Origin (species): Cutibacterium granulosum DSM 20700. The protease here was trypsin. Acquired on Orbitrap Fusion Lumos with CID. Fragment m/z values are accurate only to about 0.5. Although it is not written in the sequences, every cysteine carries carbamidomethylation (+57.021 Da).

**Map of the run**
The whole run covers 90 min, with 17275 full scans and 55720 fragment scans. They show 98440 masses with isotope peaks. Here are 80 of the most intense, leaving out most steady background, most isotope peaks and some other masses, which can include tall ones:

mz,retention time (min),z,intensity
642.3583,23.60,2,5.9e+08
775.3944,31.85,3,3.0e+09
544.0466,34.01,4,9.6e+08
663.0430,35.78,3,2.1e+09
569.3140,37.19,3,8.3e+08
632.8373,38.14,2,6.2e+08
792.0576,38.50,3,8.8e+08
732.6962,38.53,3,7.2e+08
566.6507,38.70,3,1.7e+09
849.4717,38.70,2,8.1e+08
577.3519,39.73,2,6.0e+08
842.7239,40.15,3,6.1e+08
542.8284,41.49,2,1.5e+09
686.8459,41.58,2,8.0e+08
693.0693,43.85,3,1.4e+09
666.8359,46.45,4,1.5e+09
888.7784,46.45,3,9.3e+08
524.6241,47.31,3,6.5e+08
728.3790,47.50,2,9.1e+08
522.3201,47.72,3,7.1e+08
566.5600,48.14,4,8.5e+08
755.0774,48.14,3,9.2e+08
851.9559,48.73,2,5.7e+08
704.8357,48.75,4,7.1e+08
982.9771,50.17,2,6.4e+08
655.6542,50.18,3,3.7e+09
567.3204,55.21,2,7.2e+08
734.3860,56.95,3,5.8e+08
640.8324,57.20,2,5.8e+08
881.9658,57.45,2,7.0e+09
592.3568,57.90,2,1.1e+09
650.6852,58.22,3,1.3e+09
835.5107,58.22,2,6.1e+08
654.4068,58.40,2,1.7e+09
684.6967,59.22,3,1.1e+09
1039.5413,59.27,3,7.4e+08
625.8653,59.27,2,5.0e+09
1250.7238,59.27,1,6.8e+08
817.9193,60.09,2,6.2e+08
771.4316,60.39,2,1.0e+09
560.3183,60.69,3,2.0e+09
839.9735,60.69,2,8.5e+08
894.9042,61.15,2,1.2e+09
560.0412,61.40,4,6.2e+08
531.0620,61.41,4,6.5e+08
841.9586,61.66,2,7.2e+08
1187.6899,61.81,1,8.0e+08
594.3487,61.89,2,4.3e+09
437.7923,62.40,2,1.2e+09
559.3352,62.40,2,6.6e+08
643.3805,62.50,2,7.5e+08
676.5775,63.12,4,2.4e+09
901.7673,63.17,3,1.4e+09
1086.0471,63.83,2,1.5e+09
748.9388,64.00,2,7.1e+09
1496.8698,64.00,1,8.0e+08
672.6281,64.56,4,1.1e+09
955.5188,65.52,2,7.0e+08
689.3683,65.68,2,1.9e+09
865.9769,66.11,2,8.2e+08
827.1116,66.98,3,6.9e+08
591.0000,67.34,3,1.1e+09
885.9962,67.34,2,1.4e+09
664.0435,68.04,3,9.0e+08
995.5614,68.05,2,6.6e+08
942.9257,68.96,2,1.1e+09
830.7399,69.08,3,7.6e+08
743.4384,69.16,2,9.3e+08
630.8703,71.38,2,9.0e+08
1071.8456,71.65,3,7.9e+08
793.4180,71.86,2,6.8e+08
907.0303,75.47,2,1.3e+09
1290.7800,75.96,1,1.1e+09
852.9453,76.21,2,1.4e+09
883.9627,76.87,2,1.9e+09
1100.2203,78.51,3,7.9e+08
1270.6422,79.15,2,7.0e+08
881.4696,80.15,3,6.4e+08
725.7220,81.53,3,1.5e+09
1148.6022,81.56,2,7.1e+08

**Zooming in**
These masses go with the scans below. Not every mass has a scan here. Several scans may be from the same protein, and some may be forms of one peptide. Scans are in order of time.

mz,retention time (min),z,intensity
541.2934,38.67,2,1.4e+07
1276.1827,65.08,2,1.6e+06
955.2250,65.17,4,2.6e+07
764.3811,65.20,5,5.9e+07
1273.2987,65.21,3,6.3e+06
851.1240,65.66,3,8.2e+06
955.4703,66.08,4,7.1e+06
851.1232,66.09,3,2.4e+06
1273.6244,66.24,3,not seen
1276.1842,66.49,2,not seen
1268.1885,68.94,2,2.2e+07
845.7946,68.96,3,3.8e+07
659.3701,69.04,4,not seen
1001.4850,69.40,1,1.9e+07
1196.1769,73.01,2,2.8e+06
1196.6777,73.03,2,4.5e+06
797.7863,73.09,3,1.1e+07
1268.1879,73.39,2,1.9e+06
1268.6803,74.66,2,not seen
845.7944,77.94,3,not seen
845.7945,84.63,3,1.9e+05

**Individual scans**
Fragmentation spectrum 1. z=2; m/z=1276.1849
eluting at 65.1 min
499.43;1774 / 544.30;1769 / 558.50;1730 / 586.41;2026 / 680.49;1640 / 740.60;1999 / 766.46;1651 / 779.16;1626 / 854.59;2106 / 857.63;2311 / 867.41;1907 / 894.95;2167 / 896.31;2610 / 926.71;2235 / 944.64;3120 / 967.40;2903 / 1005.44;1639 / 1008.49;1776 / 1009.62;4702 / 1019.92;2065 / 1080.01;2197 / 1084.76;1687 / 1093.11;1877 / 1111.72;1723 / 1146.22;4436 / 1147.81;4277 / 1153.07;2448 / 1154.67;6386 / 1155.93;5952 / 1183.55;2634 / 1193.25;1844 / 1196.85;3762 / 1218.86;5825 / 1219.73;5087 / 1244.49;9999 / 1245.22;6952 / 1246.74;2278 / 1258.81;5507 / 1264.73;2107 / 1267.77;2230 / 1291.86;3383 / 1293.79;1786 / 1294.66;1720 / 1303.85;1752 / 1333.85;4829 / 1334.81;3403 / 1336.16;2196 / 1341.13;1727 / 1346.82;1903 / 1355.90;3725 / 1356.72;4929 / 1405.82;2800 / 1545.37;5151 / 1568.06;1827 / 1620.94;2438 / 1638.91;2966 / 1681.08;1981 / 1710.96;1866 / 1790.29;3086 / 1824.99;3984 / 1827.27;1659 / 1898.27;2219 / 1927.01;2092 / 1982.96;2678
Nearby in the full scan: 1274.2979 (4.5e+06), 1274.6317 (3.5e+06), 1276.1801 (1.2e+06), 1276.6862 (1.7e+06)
Best hit: ADIVVAGGTEAVIHPLPLAAFSQM(ox)K
Confidence: highly likely
Protein: 3-oxoacyl-ACP synthase (L860_07715, A0A9X5LSS4)
Assigned peaks:
b9-18: 766.46
y9: 1008.49
y23^2+: 1183.55
b13: 1196.85
y11: 1218.86
y11 isotope: 1219.73
b14: 1333.85
b14 isotope: 1334.81
y12: 1355.90
y14: 1568.06
y15-18: 1620.94
y15: 1638.91
b19: 1824.99
y19: 1982.96

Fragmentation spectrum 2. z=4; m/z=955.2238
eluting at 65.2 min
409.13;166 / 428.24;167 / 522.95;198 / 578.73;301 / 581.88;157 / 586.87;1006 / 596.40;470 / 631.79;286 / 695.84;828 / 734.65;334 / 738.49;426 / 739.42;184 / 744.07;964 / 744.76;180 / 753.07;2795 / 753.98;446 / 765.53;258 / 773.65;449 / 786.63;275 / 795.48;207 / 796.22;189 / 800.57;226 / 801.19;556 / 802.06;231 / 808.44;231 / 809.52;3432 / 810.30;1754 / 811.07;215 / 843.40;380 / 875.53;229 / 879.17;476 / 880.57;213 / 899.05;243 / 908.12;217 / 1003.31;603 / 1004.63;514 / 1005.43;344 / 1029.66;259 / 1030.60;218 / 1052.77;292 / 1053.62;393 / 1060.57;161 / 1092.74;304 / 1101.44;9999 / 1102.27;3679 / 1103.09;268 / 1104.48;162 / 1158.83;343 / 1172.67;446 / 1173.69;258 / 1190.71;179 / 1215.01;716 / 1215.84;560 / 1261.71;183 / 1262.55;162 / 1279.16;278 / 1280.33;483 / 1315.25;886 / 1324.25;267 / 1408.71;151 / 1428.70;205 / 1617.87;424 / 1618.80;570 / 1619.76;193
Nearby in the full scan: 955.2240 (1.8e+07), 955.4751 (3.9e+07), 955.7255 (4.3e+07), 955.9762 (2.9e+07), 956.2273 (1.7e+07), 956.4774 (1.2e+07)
Best hit: N(deam)GVHTLDHEWAENLPVTFAAEVVDEPGNHIPRPR
Confidence: highly likely
Protein: 3-oxoacyl-ACP synthase (L860_07715, A0A9X5LSS4)
Assigned peaks:
y10^2+ or b10-18^2+: 586.87
b12^2+: 695.84
b7: 738.49
b7 isotope: 739.42
b13^2+: 753.07
b14^2+: 809.52
b8: 875.53
y16^2+: 879.17
y18^2+: 1003.31
b9: 1004.63
y19^2+: 1052.77
y20^2+: 1101.44
b10: 1190.71
y22^2+: 1215.01
b11: 1261.71
b11 isotope: 1262.55
b14: 1617.87

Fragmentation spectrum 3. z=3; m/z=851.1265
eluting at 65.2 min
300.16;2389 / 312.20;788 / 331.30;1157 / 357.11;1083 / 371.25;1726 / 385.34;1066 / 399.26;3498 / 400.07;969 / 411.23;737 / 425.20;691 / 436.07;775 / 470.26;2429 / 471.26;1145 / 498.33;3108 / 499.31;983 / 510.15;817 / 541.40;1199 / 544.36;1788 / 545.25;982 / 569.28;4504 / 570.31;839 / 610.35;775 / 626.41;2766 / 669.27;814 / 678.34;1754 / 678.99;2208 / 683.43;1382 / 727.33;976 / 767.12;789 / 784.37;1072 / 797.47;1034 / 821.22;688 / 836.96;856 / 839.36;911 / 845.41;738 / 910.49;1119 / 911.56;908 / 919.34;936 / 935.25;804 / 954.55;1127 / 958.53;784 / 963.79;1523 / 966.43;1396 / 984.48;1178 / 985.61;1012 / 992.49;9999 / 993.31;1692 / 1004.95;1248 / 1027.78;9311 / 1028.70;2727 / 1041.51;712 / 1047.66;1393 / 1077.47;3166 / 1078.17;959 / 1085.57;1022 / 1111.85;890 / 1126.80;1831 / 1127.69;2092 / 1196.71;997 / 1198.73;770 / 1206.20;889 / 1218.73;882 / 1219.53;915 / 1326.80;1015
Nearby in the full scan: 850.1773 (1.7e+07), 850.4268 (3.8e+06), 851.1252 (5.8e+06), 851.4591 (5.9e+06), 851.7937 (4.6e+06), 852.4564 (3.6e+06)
Best hit: ADIVVAGGTEAVIHPLPLAAFSQM(ox)K
Confidence: almost certain
Protein: 3-oxoacyl-ACP synthase (L860_07715, A0A9X5LSS4)
Assigned peaks:
b3: 300.16
a4: 371.25
b4: 399.26
b4 isotope: 400.07
b5: 498.33
b5 isotope: 499.31
b6: 569.28
b6 isotope: 570.31
b7: 626.41
y12^2+: 678.34
b8: 683.43
y6: 727.33
b9 or y14^2+: 784.37
b17^2+: 821.22
precursor-18^3+: 845.41
y17^2+: 935.25
y18-18^2+: 954.55
y18^2+: 963.79
b11-18: 966.43
b11: 984.48
y19^2+: 992.49
y20^2+: 1027.78
y21^2+: 1077.47
y22^2+: 1126.80
b13: 1196.71
y11: 1218.73

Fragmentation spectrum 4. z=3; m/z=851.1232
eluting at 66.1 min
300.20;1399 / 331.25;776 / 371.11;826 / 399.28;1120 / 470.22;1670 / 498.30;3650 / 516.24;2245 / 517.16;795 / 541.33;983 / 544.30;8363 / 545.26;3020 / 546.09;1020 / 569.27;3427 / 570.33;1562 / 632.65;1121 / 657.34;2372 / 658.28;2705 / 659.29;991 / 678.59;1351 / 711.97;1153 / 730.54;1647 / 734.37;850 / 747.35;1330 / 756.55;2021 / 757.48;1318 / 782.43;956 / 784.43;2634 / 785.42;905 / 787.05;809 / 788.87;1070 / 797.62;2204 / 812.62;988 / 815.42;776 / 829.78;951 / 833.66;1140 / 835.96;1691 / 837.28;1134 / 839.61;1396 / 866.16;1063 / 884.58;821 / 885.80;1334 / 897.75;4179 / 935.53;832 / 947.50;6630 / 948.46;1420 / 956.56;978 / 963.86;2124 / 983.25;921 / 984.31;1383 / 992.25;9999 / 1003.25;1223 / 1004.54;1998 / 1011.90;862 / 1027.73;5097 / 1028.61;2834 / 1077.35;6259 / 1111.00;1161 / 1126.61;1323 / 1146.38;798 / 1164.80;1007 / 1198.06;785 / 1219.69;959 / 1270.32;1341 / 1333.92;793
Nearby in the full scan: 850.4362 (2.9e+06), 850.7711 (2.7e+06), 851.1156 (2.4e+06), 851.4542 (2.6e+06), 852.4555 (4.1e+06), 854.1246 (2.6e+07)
Same precursor as scan 3. Shared peaks include scan 3's b5, b6, y12^2+, y18^2+, y19^2+, y20^2+, y21^2+ and y22^2+.
Best hit: ADIVVAGGTEAVIHPLPLAAFSQM(ox)K
Confidence: highly likely
Protein: 3-oxoacyl-ACP synthase (L860_07715, A0A9X5LSS4)
Assigned peaks:
b3: 300.20
b4: 399.28
b5: 498.30
b6: 569.27
b6 isotope: 570.33
y12^2+: 678.59
b9 or y14^2+: 784.43
y16^2+: 884.58
a11: 956.56
y18^2+: 963.86
y19^2+: 992.25
y20^2+: 1027.73
y21^2+: 1077.35
y22^2+: 1126.61
b14: 1333.92

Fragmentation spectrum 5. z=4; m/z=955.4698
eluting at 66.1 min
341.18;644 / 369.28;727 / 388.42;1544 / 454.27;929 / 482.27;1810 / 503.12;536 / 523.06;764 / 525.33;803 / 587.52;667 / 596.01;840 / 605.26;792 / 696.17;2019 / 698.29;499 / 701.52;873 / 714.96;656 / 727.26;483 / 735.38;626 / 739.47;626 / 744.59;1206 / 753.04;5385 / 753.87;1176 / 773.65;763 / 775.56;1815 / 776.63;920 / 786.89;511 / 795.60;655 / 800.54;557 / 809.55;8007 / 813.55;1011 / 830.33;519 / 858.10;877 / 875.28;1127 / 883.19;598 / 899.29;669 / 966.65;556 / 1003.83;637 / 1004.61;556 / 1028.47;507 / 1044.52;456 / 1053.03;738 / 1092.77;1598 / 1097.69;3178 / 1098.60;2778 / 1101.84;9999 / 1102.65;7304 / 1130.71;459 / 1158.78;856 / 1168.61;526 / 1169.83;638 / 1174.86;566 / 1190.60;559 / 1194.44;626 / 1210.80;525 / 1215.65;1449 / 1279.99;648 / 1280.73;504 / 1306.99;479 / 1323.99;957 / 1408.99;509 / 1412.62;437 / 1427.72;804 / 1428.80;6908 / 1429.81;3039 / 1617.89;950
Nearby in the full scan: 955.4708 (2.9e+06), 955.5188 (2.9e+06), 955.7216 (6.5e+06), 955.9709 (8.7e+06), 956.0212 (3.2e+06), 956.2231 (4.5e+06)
Best hit: N(deam)GVHTLDHEWAENLPVTFAAEVVDEPGN(deam)HIPRPR
Confidence: about even
Close rivals: NGVHTLDHEWAEN(deam)LPVTFAAEVVDEPGN(deam)HIPRPR [less likely]; N(deam)GVHTLDHEWAENLPVTFAAEVVDEPGNHIPR(cit)PR [less likely]
Same sequence; the site is what is uncertain.
Protein: 3-oxoacyl-ACP synthase (L860_07715, A0A9X5LSS4), if the peptide is right
Assigned peaks, assuming the first:
y6^2+: 388.42
a5: 482.27
y9^2+: 523.06
y4: 525.33
b10^2+: 596.01
b12^2+: 696.17
b13^2+: 753.04
y6: 775.56
y6 isotope: 776.63
b14^2+: 809.55
b15^2+: 858.10
b8: 875.28
y18^2+: 1003.83
y19^2+: 1053.03
y20-18^2+: 1092.77
y20^2+: 1101.84
b10: 1190.60
y23^2+: 1279.99
b24^2+: 1323.99
b26-18^2+: 1427.72
b14: 1617.89

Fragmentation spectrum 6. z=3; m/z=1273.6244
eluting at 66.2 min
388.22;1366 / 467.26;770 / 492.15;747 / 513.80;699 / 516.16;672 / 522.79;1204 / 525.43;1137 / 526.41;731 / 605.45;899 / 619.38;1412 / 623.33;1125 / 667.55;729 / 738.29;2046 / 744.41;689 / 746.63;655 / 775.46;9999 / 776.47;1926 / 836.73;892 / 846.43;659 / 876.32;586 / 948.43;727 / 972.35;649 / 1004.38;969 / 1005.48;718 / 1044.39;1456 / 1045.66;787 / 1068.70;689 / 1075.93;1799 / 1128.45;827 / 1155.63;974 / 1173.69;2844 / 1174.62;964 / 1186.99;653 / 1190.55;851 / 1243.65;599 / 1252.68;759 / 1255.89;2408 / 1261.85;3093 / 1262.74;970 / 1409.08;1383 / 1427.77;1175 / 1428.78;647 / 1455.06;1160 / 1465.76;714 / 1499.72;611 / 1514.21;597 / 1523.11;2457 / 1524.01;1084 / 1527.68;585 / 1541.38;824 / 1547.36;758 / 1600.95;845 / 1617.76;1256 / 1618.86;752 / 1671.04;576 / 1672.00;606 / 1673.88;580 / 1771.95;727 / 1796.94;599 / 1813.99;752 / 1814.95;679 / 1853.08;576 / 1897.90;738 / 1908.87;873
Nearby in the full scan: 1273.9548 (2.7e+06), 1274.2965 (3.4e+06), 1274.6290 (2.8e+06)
Compared with scan 2, the neutral mass is about 0.99 Da heavier. The peaks in common include scan 2's b7, b9, b10, b11 and b14.
Best hit: N(deam)GVHTLDHEWAENLPVTFAAEVVDEPGNHIPR(cit)PR
Confidence: more likely than not
Close rivals: N(deam)GVHTLDHEWAENLPVTFAAEVVDEPGN(deam)HIPRPR [less likely]
Same sequence; the site is what is uncertain.
Protein: 3-oxoacyl-ACP synthase (L860_07715, A0A9X5LSS4)
Assigned peaks, assuming the first:
b5-18: 492.15
y9^2+: 522.79
b6-18: 605.45
b6: 623.33
b7: 738.29
b9: 1004.38
b9 isotope: 1005.48
y9 or y19-18^2+: 1044.39
y10-18: 1155.63
y10: 1173.69
y10 isotope: 1174.62
b10: 1190.55
b11-18: 1243.65
b11: 1261.85
b11 isotope: 1262.74
b26-18^2+: 1427.77
y27^2+: 1541.38
b14: 1617.76
b14 isotope: 1618.86
b16-17: 1796.94
b17-17: 1897.90

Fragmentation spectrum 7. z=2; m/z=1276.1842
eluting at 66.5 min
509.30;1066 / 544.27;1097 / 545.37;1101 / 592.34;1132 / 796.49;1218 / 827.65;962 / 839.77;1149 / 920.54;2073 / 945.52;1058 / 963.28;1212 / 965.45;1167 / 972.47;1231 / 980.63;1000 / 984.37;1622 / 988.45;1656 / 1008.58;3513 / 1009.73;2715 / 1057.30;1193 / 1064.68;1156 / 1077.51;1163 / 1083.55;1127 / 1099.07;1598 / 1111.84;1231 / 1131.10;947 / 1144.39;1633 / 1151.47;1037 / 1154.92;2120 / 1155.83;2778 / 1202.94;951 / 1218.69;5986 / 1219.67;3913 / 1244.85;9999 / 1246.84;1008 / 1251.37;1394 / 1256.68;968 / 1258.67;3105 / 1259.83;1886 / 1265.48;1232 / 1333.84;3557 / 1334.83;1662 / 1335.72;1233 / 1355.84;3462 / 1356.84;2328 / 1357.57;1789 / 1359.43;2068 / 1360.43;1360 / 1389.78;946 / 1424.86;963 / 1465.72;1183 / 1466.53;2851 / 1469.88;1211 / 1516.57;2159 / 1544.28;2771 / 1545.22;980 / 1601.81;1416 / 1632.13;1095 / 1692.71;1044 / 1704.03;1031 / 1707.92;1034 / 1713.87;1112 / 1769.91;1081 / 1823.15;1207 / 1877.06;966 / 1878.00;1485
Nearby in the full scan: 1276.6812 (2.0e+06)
Same precursor as scan 1. Recurring here: that scan's b14, y9, y11 and y12.
Best hit: ADIVVAGGTEAVIHPLPLAAFSQM(ox)K
Confidence: highly likely
Protein: 3-oxoacyl-ACP synthase (L860_07715, A0A9X5LSS4)
Assigned peaks:
y4: 509.30
y9: 1008.58
y9 isotope: 1009.73
b12: 1083.55
y11: 1218.69
y11 isotope: 1219.67
b14: 1333.84
b14 isotope: 1334.83
y12: 1355.84
y12 isotope: 1356.84

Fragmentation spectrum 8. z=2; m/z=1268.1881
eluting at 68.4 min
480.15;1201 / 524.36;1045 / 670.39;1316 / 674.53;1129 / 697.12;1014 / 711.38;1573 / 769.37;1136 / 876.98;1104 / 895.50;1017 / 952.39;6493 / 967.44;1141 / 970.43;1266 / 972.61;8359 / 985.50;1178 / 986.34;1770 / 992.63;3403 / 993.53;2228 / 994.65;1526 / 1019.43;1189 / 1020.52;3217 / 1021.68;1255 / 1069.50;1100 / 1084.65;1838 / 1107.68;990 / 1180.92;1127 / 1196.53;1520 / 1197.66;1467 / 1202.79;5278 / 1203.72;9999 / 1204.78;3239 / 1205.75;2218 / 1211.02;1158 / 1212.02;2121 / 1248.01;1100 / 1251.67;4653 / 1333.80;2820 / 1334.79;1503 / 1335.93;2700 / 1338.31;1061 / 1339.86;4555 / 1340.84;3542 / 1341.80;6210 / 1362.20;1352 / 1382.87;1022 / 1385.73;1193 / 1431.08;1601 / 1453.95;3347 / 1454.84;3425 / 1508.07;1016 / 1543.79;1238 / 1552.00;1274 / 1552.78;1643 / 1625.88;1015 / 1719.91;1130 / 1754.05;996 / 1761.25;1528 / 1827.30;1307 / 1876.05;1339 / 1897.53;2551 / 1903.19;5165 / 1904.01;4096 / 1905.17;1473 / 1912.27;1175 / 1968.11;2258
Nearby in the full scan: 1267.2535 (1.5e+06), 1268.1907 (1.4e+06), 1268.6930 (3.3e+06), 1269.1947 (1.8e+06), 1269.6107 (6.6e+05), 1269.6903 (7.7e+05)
Relative to scan 4, this peptide measures about 15.99 Da lighter. The peaks in common include that scan's b14. Shifted by that mass, divided by the ion's charge: scan 4's y12^2+ to 670.39, y21^2+ to 1069.50.
Best hit: ADIVVAGGTEAVIHPLPLAAFSQMK
Confidence: highly likely
Protein: 3-oxoacyl-ACP synthase (L860_07715, A0A9X5LSS4)
Assigned peaks:
y12^2+: 670.39
y6: 711.38
y8 or b10-18: 895.50
y9: 992.63
y9 isotope: 993.53
y21^2+: 1069.50
b13: 1196.53
y11: 1202.79
b14: 1333.80
b14 isotope: 1334.79
y12: 1339.86
y12 isotope: 1340.84
b15: 1431.08
b16: 1543.79
y14: 1552.00
b18: 1754.05

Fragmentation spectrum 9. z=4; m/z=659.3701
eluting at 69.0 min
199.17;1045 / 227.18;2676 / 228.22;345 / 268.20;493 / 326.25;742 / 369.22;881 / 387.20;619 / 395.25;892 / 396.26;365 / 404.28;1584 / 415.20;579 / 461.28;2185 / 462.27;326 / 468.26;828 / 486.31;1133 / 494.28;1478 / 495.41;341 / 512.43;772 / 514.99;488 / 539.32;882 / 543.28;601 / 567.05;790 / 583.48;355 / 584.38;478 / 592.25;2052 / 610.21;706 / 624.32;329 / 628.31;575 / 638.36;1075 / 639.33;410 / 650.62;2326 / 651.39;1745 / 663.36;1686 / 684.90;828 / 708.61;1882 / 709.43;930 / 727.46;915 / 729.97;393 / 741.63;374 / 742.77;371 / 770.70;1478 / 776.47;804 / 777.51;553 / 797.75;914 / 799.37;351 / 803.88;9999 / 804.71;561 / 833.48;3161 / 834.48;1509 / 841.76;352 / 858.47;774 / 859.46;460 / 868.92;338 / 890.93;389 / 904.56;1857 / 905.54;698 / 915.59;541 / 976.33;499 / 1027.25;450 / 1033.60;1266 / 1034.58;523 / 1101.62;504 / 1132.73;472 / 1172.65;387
Best hit: LIVSVATGIGGLHSLLGQWDVQKDK
Confidence: almost certain
Protein: 3-oxoacyl-ACP synthase (L860_07715, A0A9X5LSS4)
Assigned peaks:
a2: 199.17
b2: 227.18
b3: 326.25
b4-18: 395.25
b5-18: 494.28
b5-18 isotope: 495.41
b5: 512.43
b6: 583.48
y19^3+: 684.90
y20^3+ or y12^2+: 708.61
y22^3+: 770.70
y23^3+: 803.88
y14^2+: 833.48
y16^2+: 890.93

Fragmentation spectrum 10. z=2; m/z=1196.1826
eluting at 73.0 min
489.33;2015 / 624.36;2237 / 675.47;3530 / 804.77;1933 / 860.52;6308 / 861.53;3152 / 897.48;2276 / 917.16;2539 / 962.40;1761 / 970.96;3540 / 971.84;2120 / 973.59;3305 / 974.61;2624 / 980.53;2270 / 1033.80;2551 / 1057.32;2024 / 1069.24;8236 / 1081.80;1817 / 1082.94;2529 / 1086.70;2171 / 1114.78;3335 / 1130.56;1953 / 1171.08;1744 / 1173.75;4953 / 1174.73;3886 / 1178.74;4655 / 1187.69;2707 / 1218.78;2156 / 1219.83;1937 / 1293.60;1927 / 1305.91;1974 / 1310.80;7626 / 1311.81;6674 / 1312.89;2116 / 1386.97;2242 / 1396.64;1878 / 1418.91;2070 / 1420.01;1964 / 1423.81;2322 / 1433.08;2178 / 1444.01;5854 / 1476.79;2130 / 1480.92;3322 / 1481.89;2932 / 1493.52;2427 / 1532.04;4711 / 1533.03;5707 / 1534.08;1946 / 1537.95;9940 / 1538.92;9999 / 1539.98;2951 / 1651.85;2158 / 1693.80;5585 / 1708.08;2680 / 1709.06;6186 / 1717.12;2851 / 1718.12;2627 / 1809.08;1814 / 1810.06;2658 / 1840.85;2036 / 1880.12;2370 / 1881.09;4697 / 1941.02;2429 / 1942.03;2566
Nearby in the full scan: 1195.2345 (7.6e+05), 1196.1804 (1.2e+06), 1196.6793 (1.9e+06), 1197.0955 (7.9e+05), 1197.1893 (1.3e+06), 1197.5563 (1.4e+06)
Best hit: LIVSVATGIGGLHSLLGQWDVQK
Confidence: highly likely
Protein: 3-oxoacyl-ACP synthase (L860_07715, A0A9X5LSS4)
Assigned peaks:
y4: 489.33
y5: 675.47
y7: 860.52
y7 isotope: 861.53
y8: 973.59
y8 isotope: 974.61
y20^2+: 1033.80
b12: 1081.80
y9: 1086.70
y10: 1173.75
y10 isotope: 1174.73
b13: 1218.78
b13 isotope: 1219.83
b14: 1305.91
y11: 1310.80
y11 isotope: 1311.81
b15: 1418.91
b15 isotope: 1420.01
y12: 1423.81
y13: 1480.92
y13 isotope: 1481.89
b16: 1532.04
y14: 1537.95
y14 isotope: 1538.92
y16: 1708.08
b18: 1717.12
b18 isotope: 1718.12
y17: 1809.08
y18: 1880.12

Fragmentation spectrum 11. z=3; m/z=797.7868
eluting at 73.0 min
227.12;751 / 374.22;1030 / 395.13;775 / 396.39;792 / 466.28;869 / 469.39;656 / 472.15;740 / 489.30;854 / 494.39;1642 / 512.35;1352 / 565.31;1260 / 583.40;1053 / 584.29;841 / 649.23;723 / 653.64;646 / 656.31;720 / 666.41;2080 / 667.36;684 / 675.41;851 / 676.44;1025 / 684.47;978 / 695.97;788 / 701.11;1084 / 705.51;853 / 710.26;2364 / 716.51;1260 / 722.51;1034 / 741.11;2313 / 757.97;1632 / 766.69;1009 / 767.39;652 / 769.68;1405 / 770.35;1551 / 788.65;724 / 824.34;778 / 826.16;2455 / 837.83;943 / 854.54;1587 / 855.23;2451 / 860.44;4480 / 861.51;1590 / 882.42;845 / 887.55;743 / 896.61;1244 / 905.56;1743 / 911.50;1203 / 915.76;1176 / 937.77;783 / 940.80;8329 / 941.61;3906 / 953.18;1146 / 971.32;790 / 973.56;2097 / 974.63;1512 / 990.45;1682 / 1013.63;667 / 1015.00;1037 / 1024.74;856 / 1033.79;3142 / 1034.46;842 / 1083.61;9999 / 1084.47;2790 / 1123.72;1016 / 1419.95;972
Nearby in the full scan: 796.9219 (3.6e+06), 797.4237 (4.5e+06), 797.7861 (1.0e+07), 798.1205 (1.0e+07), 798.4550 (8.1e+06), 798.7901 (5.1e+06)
The same neutral mass as scan 10, in a different charge state and at about the same time. Recurring here: that scan's y4, y5, y7, y8 and y20^2+.
Best hit: LIVSVATGIGGLHSLLGQWDVQK
Confidence: almost certain
Protein: 3-oxoacyl-ACP synthase (L860_07715, A0A9X5LSS4)
Assigned peaks:
b2: 227.12
y3: 374.22
y4: 489.30
b5-18 or y13^3+: 494.39
b5: 512.35
b6-18: 565.31
b6: 583.40
b14^2+: 653.64
b7-18: 666.41
b7-18 isotope: 667.36
y5: 675.41
b7: 684.47
b15-18^2+: 701.11
b15^2+: 710.26
y21^3+: 722.51
y13^2+: 741.11
b16^2+: 766.69
y14^2+: 769.68
y15^2+: 826.16
b9 or y16^2+: 854.54
y7: 860.44
y7 isotope: 861.51
b10: 911.50
y18^2+: 940.80
y8: 973.56
y8 isotope: 974.63
y19^2+: 990.45
y20-18^2+: 1024.74
y20^2+: 1033.79

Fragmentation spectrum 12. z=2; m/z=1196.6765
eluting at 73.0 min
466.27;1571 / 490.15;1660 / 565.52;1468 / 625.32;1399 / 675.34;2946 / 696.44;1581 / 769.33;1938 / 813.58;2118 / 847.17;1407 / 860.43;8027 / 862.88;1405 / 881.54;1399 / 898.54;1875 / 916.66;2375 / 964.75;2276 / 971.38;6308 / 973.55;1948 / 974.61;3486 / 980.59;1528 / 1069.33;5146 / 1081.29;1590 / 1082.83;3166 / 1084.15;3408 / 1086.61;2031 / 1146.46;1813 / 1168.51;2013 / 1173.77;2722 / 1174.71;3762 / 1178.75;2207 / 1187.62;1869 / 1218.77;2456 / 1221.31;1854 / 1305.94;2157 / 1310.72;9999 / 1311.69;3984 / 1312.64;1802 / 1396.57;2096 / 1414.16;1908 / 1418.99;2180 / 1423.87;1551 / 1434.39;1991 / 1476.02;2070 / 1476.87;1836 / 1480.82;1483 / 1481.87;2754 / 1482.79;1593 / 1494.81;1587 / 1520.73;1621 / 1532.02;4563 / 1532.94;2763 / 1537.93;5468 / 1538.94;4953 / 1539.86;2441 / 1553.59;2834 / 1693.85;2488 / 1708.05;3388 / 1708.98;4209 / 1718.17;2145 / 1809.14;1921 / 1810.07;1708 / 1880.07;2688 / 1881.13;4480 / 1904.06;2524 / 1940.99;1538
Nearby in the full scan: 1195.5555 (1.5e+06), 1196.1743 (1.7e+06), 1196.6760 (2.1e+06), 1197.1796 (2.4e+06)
Best hit: LIVSVATGIGGLHSLLGQWDVQK picked at isotope +1
Confidence: almost certain
Protein: 3-oxoacyl-ACP synthase (L860_07715, A0A9X5LSS4)
Assigned peaks:
b6-18: 565.52
y5: 675.34
y7: 860.43
y8: 973.55
y9: 1086.61
y10: 1173.77
b13: 1218.77
b14: 1305.94
y11: 1310.72
y11 isotope: 1311.69
b15: 1418.99
y12: 1423.87
y13: 1480.82
b16: 1532.02
b16 isotope: 1532.94
y14: 1537.93
y14 isotope: 1538.94
y16: 1708.05
y16 isotope: 1708.98
y17: 1809.14
y17 isotope: 1810.07
y18: 1880.07

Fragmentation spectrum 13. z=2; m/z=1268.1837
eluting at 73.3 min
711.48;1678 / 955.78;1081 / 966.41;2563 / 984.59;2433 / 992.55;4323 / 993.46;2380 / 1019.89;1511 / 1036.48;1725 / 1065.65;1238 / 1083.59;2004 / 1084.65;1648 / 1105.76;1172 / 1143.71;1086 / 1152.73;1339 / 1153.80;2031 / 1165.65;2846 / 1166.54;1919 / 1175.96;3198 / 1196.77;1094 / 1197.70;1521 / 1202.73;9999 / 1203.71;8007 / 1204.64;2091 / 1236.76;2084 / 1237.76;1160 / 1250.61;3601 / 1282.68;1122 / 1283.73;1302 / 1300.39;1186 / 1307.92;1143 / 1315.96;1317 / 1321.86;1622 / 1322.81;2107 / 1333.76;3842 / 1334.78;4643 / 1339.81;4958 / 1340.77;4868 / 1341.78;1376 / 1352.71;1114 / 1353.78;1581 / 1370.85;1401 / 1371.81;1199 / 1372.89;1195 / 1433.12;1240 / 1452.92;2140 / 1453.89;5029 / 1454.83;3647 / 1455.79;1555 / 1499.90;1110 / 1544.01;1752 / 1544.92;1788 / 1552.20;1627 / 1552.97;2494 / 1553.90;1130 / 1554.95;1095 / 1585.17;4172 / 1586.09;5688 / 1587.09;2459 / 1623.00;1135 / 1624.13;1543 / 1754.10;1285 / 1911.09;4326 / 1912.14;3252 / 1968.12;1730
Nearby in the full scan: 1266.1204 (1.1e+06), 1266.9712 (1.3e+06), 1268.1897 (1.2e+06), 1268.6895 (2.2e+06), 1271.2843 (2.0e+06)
The same precursor as scan 8, but 5 min later. Shared peaks include that scan's b13, b14, b16, b18, y6, y9, y11 and y12.
Best hit: ADIVVAGGTEAVIHPLPLAAFSQMK
Confidence: almost certain
Protein: 3-oxoacyl-ACP synthase (L860_07715, A0A9X5LSS4)
Assigned peaks:
y6: 711.48
y18^2+: 955.78
b11: 984.59
y9: 992.55
y9 isotope: 993.46
y20^2+: 1019.89
b12-18: 1065.65
b12: 1083.59
b12 isotope: 1084.65
y10: 1105.76
b13: 1196.77
y11: 1202.73
y11 isotope: 1203.71
y12-17: 1322.81
b14: 1333.76
y12: 1339.81
y12 isotope: 1340.77
y13: 1452.92
b16: 1544.01
b16 isotope: 1544.92
y15: 1623.00
b18: 1754.10

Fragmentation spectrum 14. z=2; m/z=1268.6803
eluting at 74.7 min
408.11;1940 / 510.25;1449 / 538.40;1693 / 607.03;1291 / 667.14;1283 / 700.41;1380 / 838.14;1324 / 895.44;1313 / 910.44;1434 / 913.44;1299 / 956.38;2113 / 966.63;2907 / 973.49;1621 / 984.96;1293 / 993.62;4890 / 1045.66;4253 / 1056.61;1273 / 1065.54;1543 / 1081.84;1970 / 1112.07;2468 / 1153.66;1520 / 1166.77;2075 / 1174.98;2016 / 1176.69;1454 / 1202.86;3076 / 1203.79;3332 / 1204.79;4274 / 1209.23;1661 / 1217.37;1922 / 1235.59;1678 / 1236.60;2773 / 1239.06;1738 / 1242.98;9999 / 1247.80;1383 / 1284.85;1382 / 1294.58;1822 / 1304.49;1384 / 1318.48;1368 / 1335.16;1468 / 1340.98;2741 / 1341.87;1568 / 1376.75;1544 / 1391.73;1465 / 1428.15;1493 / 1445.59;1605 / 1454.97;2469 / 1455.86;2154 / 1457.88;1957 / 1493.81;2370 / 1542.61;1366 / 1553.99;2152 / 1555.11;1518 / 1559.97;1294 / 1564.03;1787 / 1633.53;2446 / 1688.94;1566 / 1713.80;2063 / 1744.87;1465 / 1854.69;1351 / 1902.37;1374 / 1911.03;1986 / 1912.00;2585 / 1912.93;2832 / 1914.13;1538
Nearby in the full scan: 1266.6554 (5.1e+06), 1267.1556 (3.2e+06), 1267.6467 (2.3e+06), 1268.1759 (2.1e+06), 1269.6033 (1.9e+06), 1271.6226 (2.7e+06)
Best hit: none found

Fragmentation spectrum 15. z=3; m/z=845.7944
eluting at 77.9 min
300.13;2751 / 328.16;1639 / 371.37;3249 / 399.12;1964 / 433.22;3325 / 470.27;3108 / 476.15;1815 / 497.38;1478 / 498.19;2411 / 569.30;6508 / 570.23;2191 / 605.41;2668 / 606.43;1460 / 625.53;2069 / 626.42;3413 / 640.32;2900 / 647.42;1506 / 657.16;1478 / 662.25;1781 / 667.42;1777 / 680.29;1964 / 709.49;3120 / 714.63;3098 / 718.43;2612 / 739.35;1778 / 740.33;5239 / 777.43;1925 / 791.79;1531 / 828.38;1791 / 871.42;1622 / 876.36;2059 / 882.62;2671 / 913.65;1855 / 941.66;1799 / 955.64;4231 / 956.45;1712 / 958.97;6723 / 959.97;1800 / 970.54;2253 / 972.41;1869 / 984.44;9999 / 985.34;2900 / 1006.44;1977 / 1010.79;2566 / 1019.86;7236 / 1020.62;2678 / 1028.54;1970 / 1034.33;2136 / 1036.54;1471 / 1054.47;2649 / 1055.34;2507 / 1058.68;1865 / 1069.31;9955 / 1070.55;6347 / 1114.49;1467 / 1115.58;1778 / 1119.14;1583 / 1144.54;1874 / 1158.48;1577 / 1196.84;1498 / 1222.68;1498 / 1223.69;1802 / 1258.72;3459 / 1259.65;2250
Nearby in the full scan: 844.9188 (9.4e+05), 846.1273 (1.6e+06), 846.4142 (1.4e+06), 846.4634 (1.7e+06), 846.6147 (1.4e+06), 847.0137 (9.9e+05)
The same neutral mass as scan 13, in a different charge state, but 5 min later. Recurring here: scan 13's b11, y18^2+ and y20^2+.
Best hit: ADIVVAGGTEAVIHPLPLAAFSQMK
Confidence: highly likely
Protein: 3-oxoacyl-ACP synthase (L860_07715, A0A9X5LSS4)
Assigned peaks:
b3: 300.13
b4: 399.12
a5: 470.27
y4-17: 476.15
b5: 498.19
b6: 569.30
b6 isotope: 570.23
b7: 626.42
y5: 640.32
b14^2+: 667.42
y20^3+: 680.29
y16^2+: 876.36
y18^2+: 955.64
b11: 984.44
b11 isotope: 985.34
y20^2+: 1019.86
y21^2+: 1069.31

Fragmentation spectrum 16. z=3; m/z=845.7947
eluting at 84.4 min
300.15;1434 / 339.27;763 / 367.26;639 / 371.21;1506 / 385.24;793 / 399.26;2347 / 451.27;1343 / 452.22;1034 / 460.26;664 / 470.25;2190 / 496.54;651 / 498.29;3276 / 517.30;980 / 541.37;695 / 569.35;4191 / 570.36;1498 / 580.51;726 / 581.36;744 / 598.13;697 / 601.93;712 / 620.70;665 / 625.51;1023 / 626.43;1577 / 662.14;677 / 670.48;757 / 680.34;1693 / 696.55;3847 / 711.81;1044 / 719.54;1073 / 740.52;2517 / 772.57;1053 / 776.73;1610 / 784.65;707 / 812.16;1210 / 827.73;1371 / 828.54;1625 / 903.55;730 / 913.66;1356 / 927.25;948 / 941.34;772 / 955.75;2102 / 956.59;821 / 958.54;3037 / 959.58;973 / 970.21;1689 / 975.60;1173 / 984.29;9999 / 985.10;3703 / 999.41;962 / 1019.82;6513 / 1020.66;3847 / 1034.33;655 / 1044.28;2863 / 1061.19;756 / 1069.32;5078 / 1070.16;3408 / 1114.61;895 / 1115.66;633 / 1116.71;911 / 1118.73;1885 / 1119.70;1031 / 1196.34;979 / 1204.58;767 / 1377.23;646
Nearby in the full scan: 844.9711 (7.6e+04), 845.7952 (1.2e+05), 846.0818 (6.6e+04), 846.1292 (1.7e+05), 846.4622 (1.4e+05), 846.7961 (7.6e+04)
The same precursor as scan 15, but 6 min later. Recurring here: that scan's b4, b5, b6, b7, y18^2+, y20^2+, y20^3+ and y21^2+.
Best hit: ADIVVAGGTEAVIHPLPLAAFSQMK
Confidence: almost certain
Protein: 3-oxoacyl-ACP synthase (L860_07715, A0A9X5LSS4)
Assigned peaks:
b3: 300.15
a4: 371.21
b4: 399.26
b5: 498.29
a6: 541.37
b6: 569.35
b6 isotope: 570.36
y11^2+: 601.93
b7: 626.43
y12^2+: 670.48
y20^3+: 680.34
b16^2+: 772.57
y14^2+: 776.73
y15^2+ or b17-18^2+: 812.16
y17^2+: 927.25
y18^2+: 955.75
y19^2+: 984.29
y20^2+: 1019.82
y21^2+: 1069.32
y22^2+: 1118.73

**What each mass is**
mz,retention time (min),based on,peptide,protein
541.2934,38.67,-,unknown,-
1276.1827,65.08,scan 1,ADIVVAGGTEAVIHPLPLAAFSQM(ox)K,3-oxoacyl-ACP synthase (A0A9X5LSS4)
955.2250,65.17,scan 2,N(deam)GVHTLDHEWAENLPVTFAAEVVDEPGNHIPRPR,3-oxoacyl-ACP synthase (A0A9X5LSS4)
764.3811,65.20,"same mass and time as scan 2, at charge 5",N(deam)GVHTLDHEWAENLPVTFAAEVVDEPGNHIPRPR,3-oxoacyl-ACP synthase (A0A9X5LSS4)
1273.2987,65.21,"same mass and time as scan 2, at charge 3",N(deam)GVHTLDHEWAENLPVTFAAEVVDEPGNHIPRPR,3-oxoacyl-ACP synthase (A0A9X5LSS4)
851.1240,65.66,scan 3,ADIVVAGGTEAVIHPLPLAAFSQM(ox)K,3-oxoacyl-ACP synthase (A0A9X5LSS4)
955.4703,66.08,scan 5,N(deam)GVHTLDHEWAENLPVTFAAEVVDEPGN(deam)HIPRPR (only a guess),"3-oxoacyl-ACP synthase (A0A9X5LSS4), if the peptide is right"
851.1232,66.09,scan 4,ADIVVAGGTEAVIHPLPLAAFSQM(ox)K,3-oxoacyl-ACP synthase (A0A9X5LSS4)
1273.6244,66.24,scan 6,N(deam)GVHTLDHEWAENLPVTFAAEVVDEPGNHIPR(cit)PR (site uncertain),3-oxoacyl-ACP synthase (A0A9X5LSS4)
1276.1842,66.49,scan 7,ADIVVAGGTEAVIHPLPLAAFSQM(ox)K,3-oxoacyl-ACP synthase (A0A9X5LSS4)
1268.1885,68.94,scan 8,ADIVVAGGTEAVIHPLPLAAFSQMK,3-oxoacyl-ACP synthase (A0A9X5LSS4)
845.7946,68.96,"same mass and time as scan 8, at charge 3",ADIVVAGGTEAVIHPLPLAAFSQMK,3-oxoacyl-ACP synthase (A0A9X5LSS4)
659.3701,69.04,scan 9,LIVSVATGIGGLHSLLGQWDVQKDK,3-oxoacyl-ACP synthase (A0A9X5LSS4)
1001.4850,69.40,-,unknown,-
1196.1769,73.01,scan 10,LIVSVATGIGGLHSLLGQWDVQK,3-oxoacyl-ACP synthase (A0A9X5LSS4)
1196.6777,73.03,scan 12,LIVSVATGIGGLHSLLGQWDVQK picked at isotope +1,3-oxoacyl-ACP synthase (A0A9X5LSS4)
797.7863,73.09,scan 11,LIVSVATGIGGLHSLLGQWDVQK,3-oxoacyl-ACP synthase (A0A9X5LSS4)
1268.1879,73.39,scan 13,ADIVVAGGTEAVIHPLPLAAFSQMK,3-oxoacyl-ACP synthase (A0A9X5LSS4)
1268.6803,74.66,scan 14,unknown,-
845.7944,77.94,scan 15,ADIVVAGGTEAVIHPLPLAAFSQMK,3-oxoacyl-ACP synthase (A0A9X5LSS4)
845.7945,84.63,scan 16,ADIVVAGGTEAVIHPLPLAAFSQMK,3-oxoacyl-ACP synthase (A0A9X5LSS4)

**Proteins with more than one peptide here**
- Scans 1, 2, 3, 4, 6, 7, 8, 9, 10, 11, 12, 13, 15 and 16: 4 peptides of 3-oxoacyl-ACP synthase (L860_07715, A0A9X5LSS4). These scans cover residues 31-64, 108-132 and 190-214 of its 424 residues. Scan 5 may belong here too.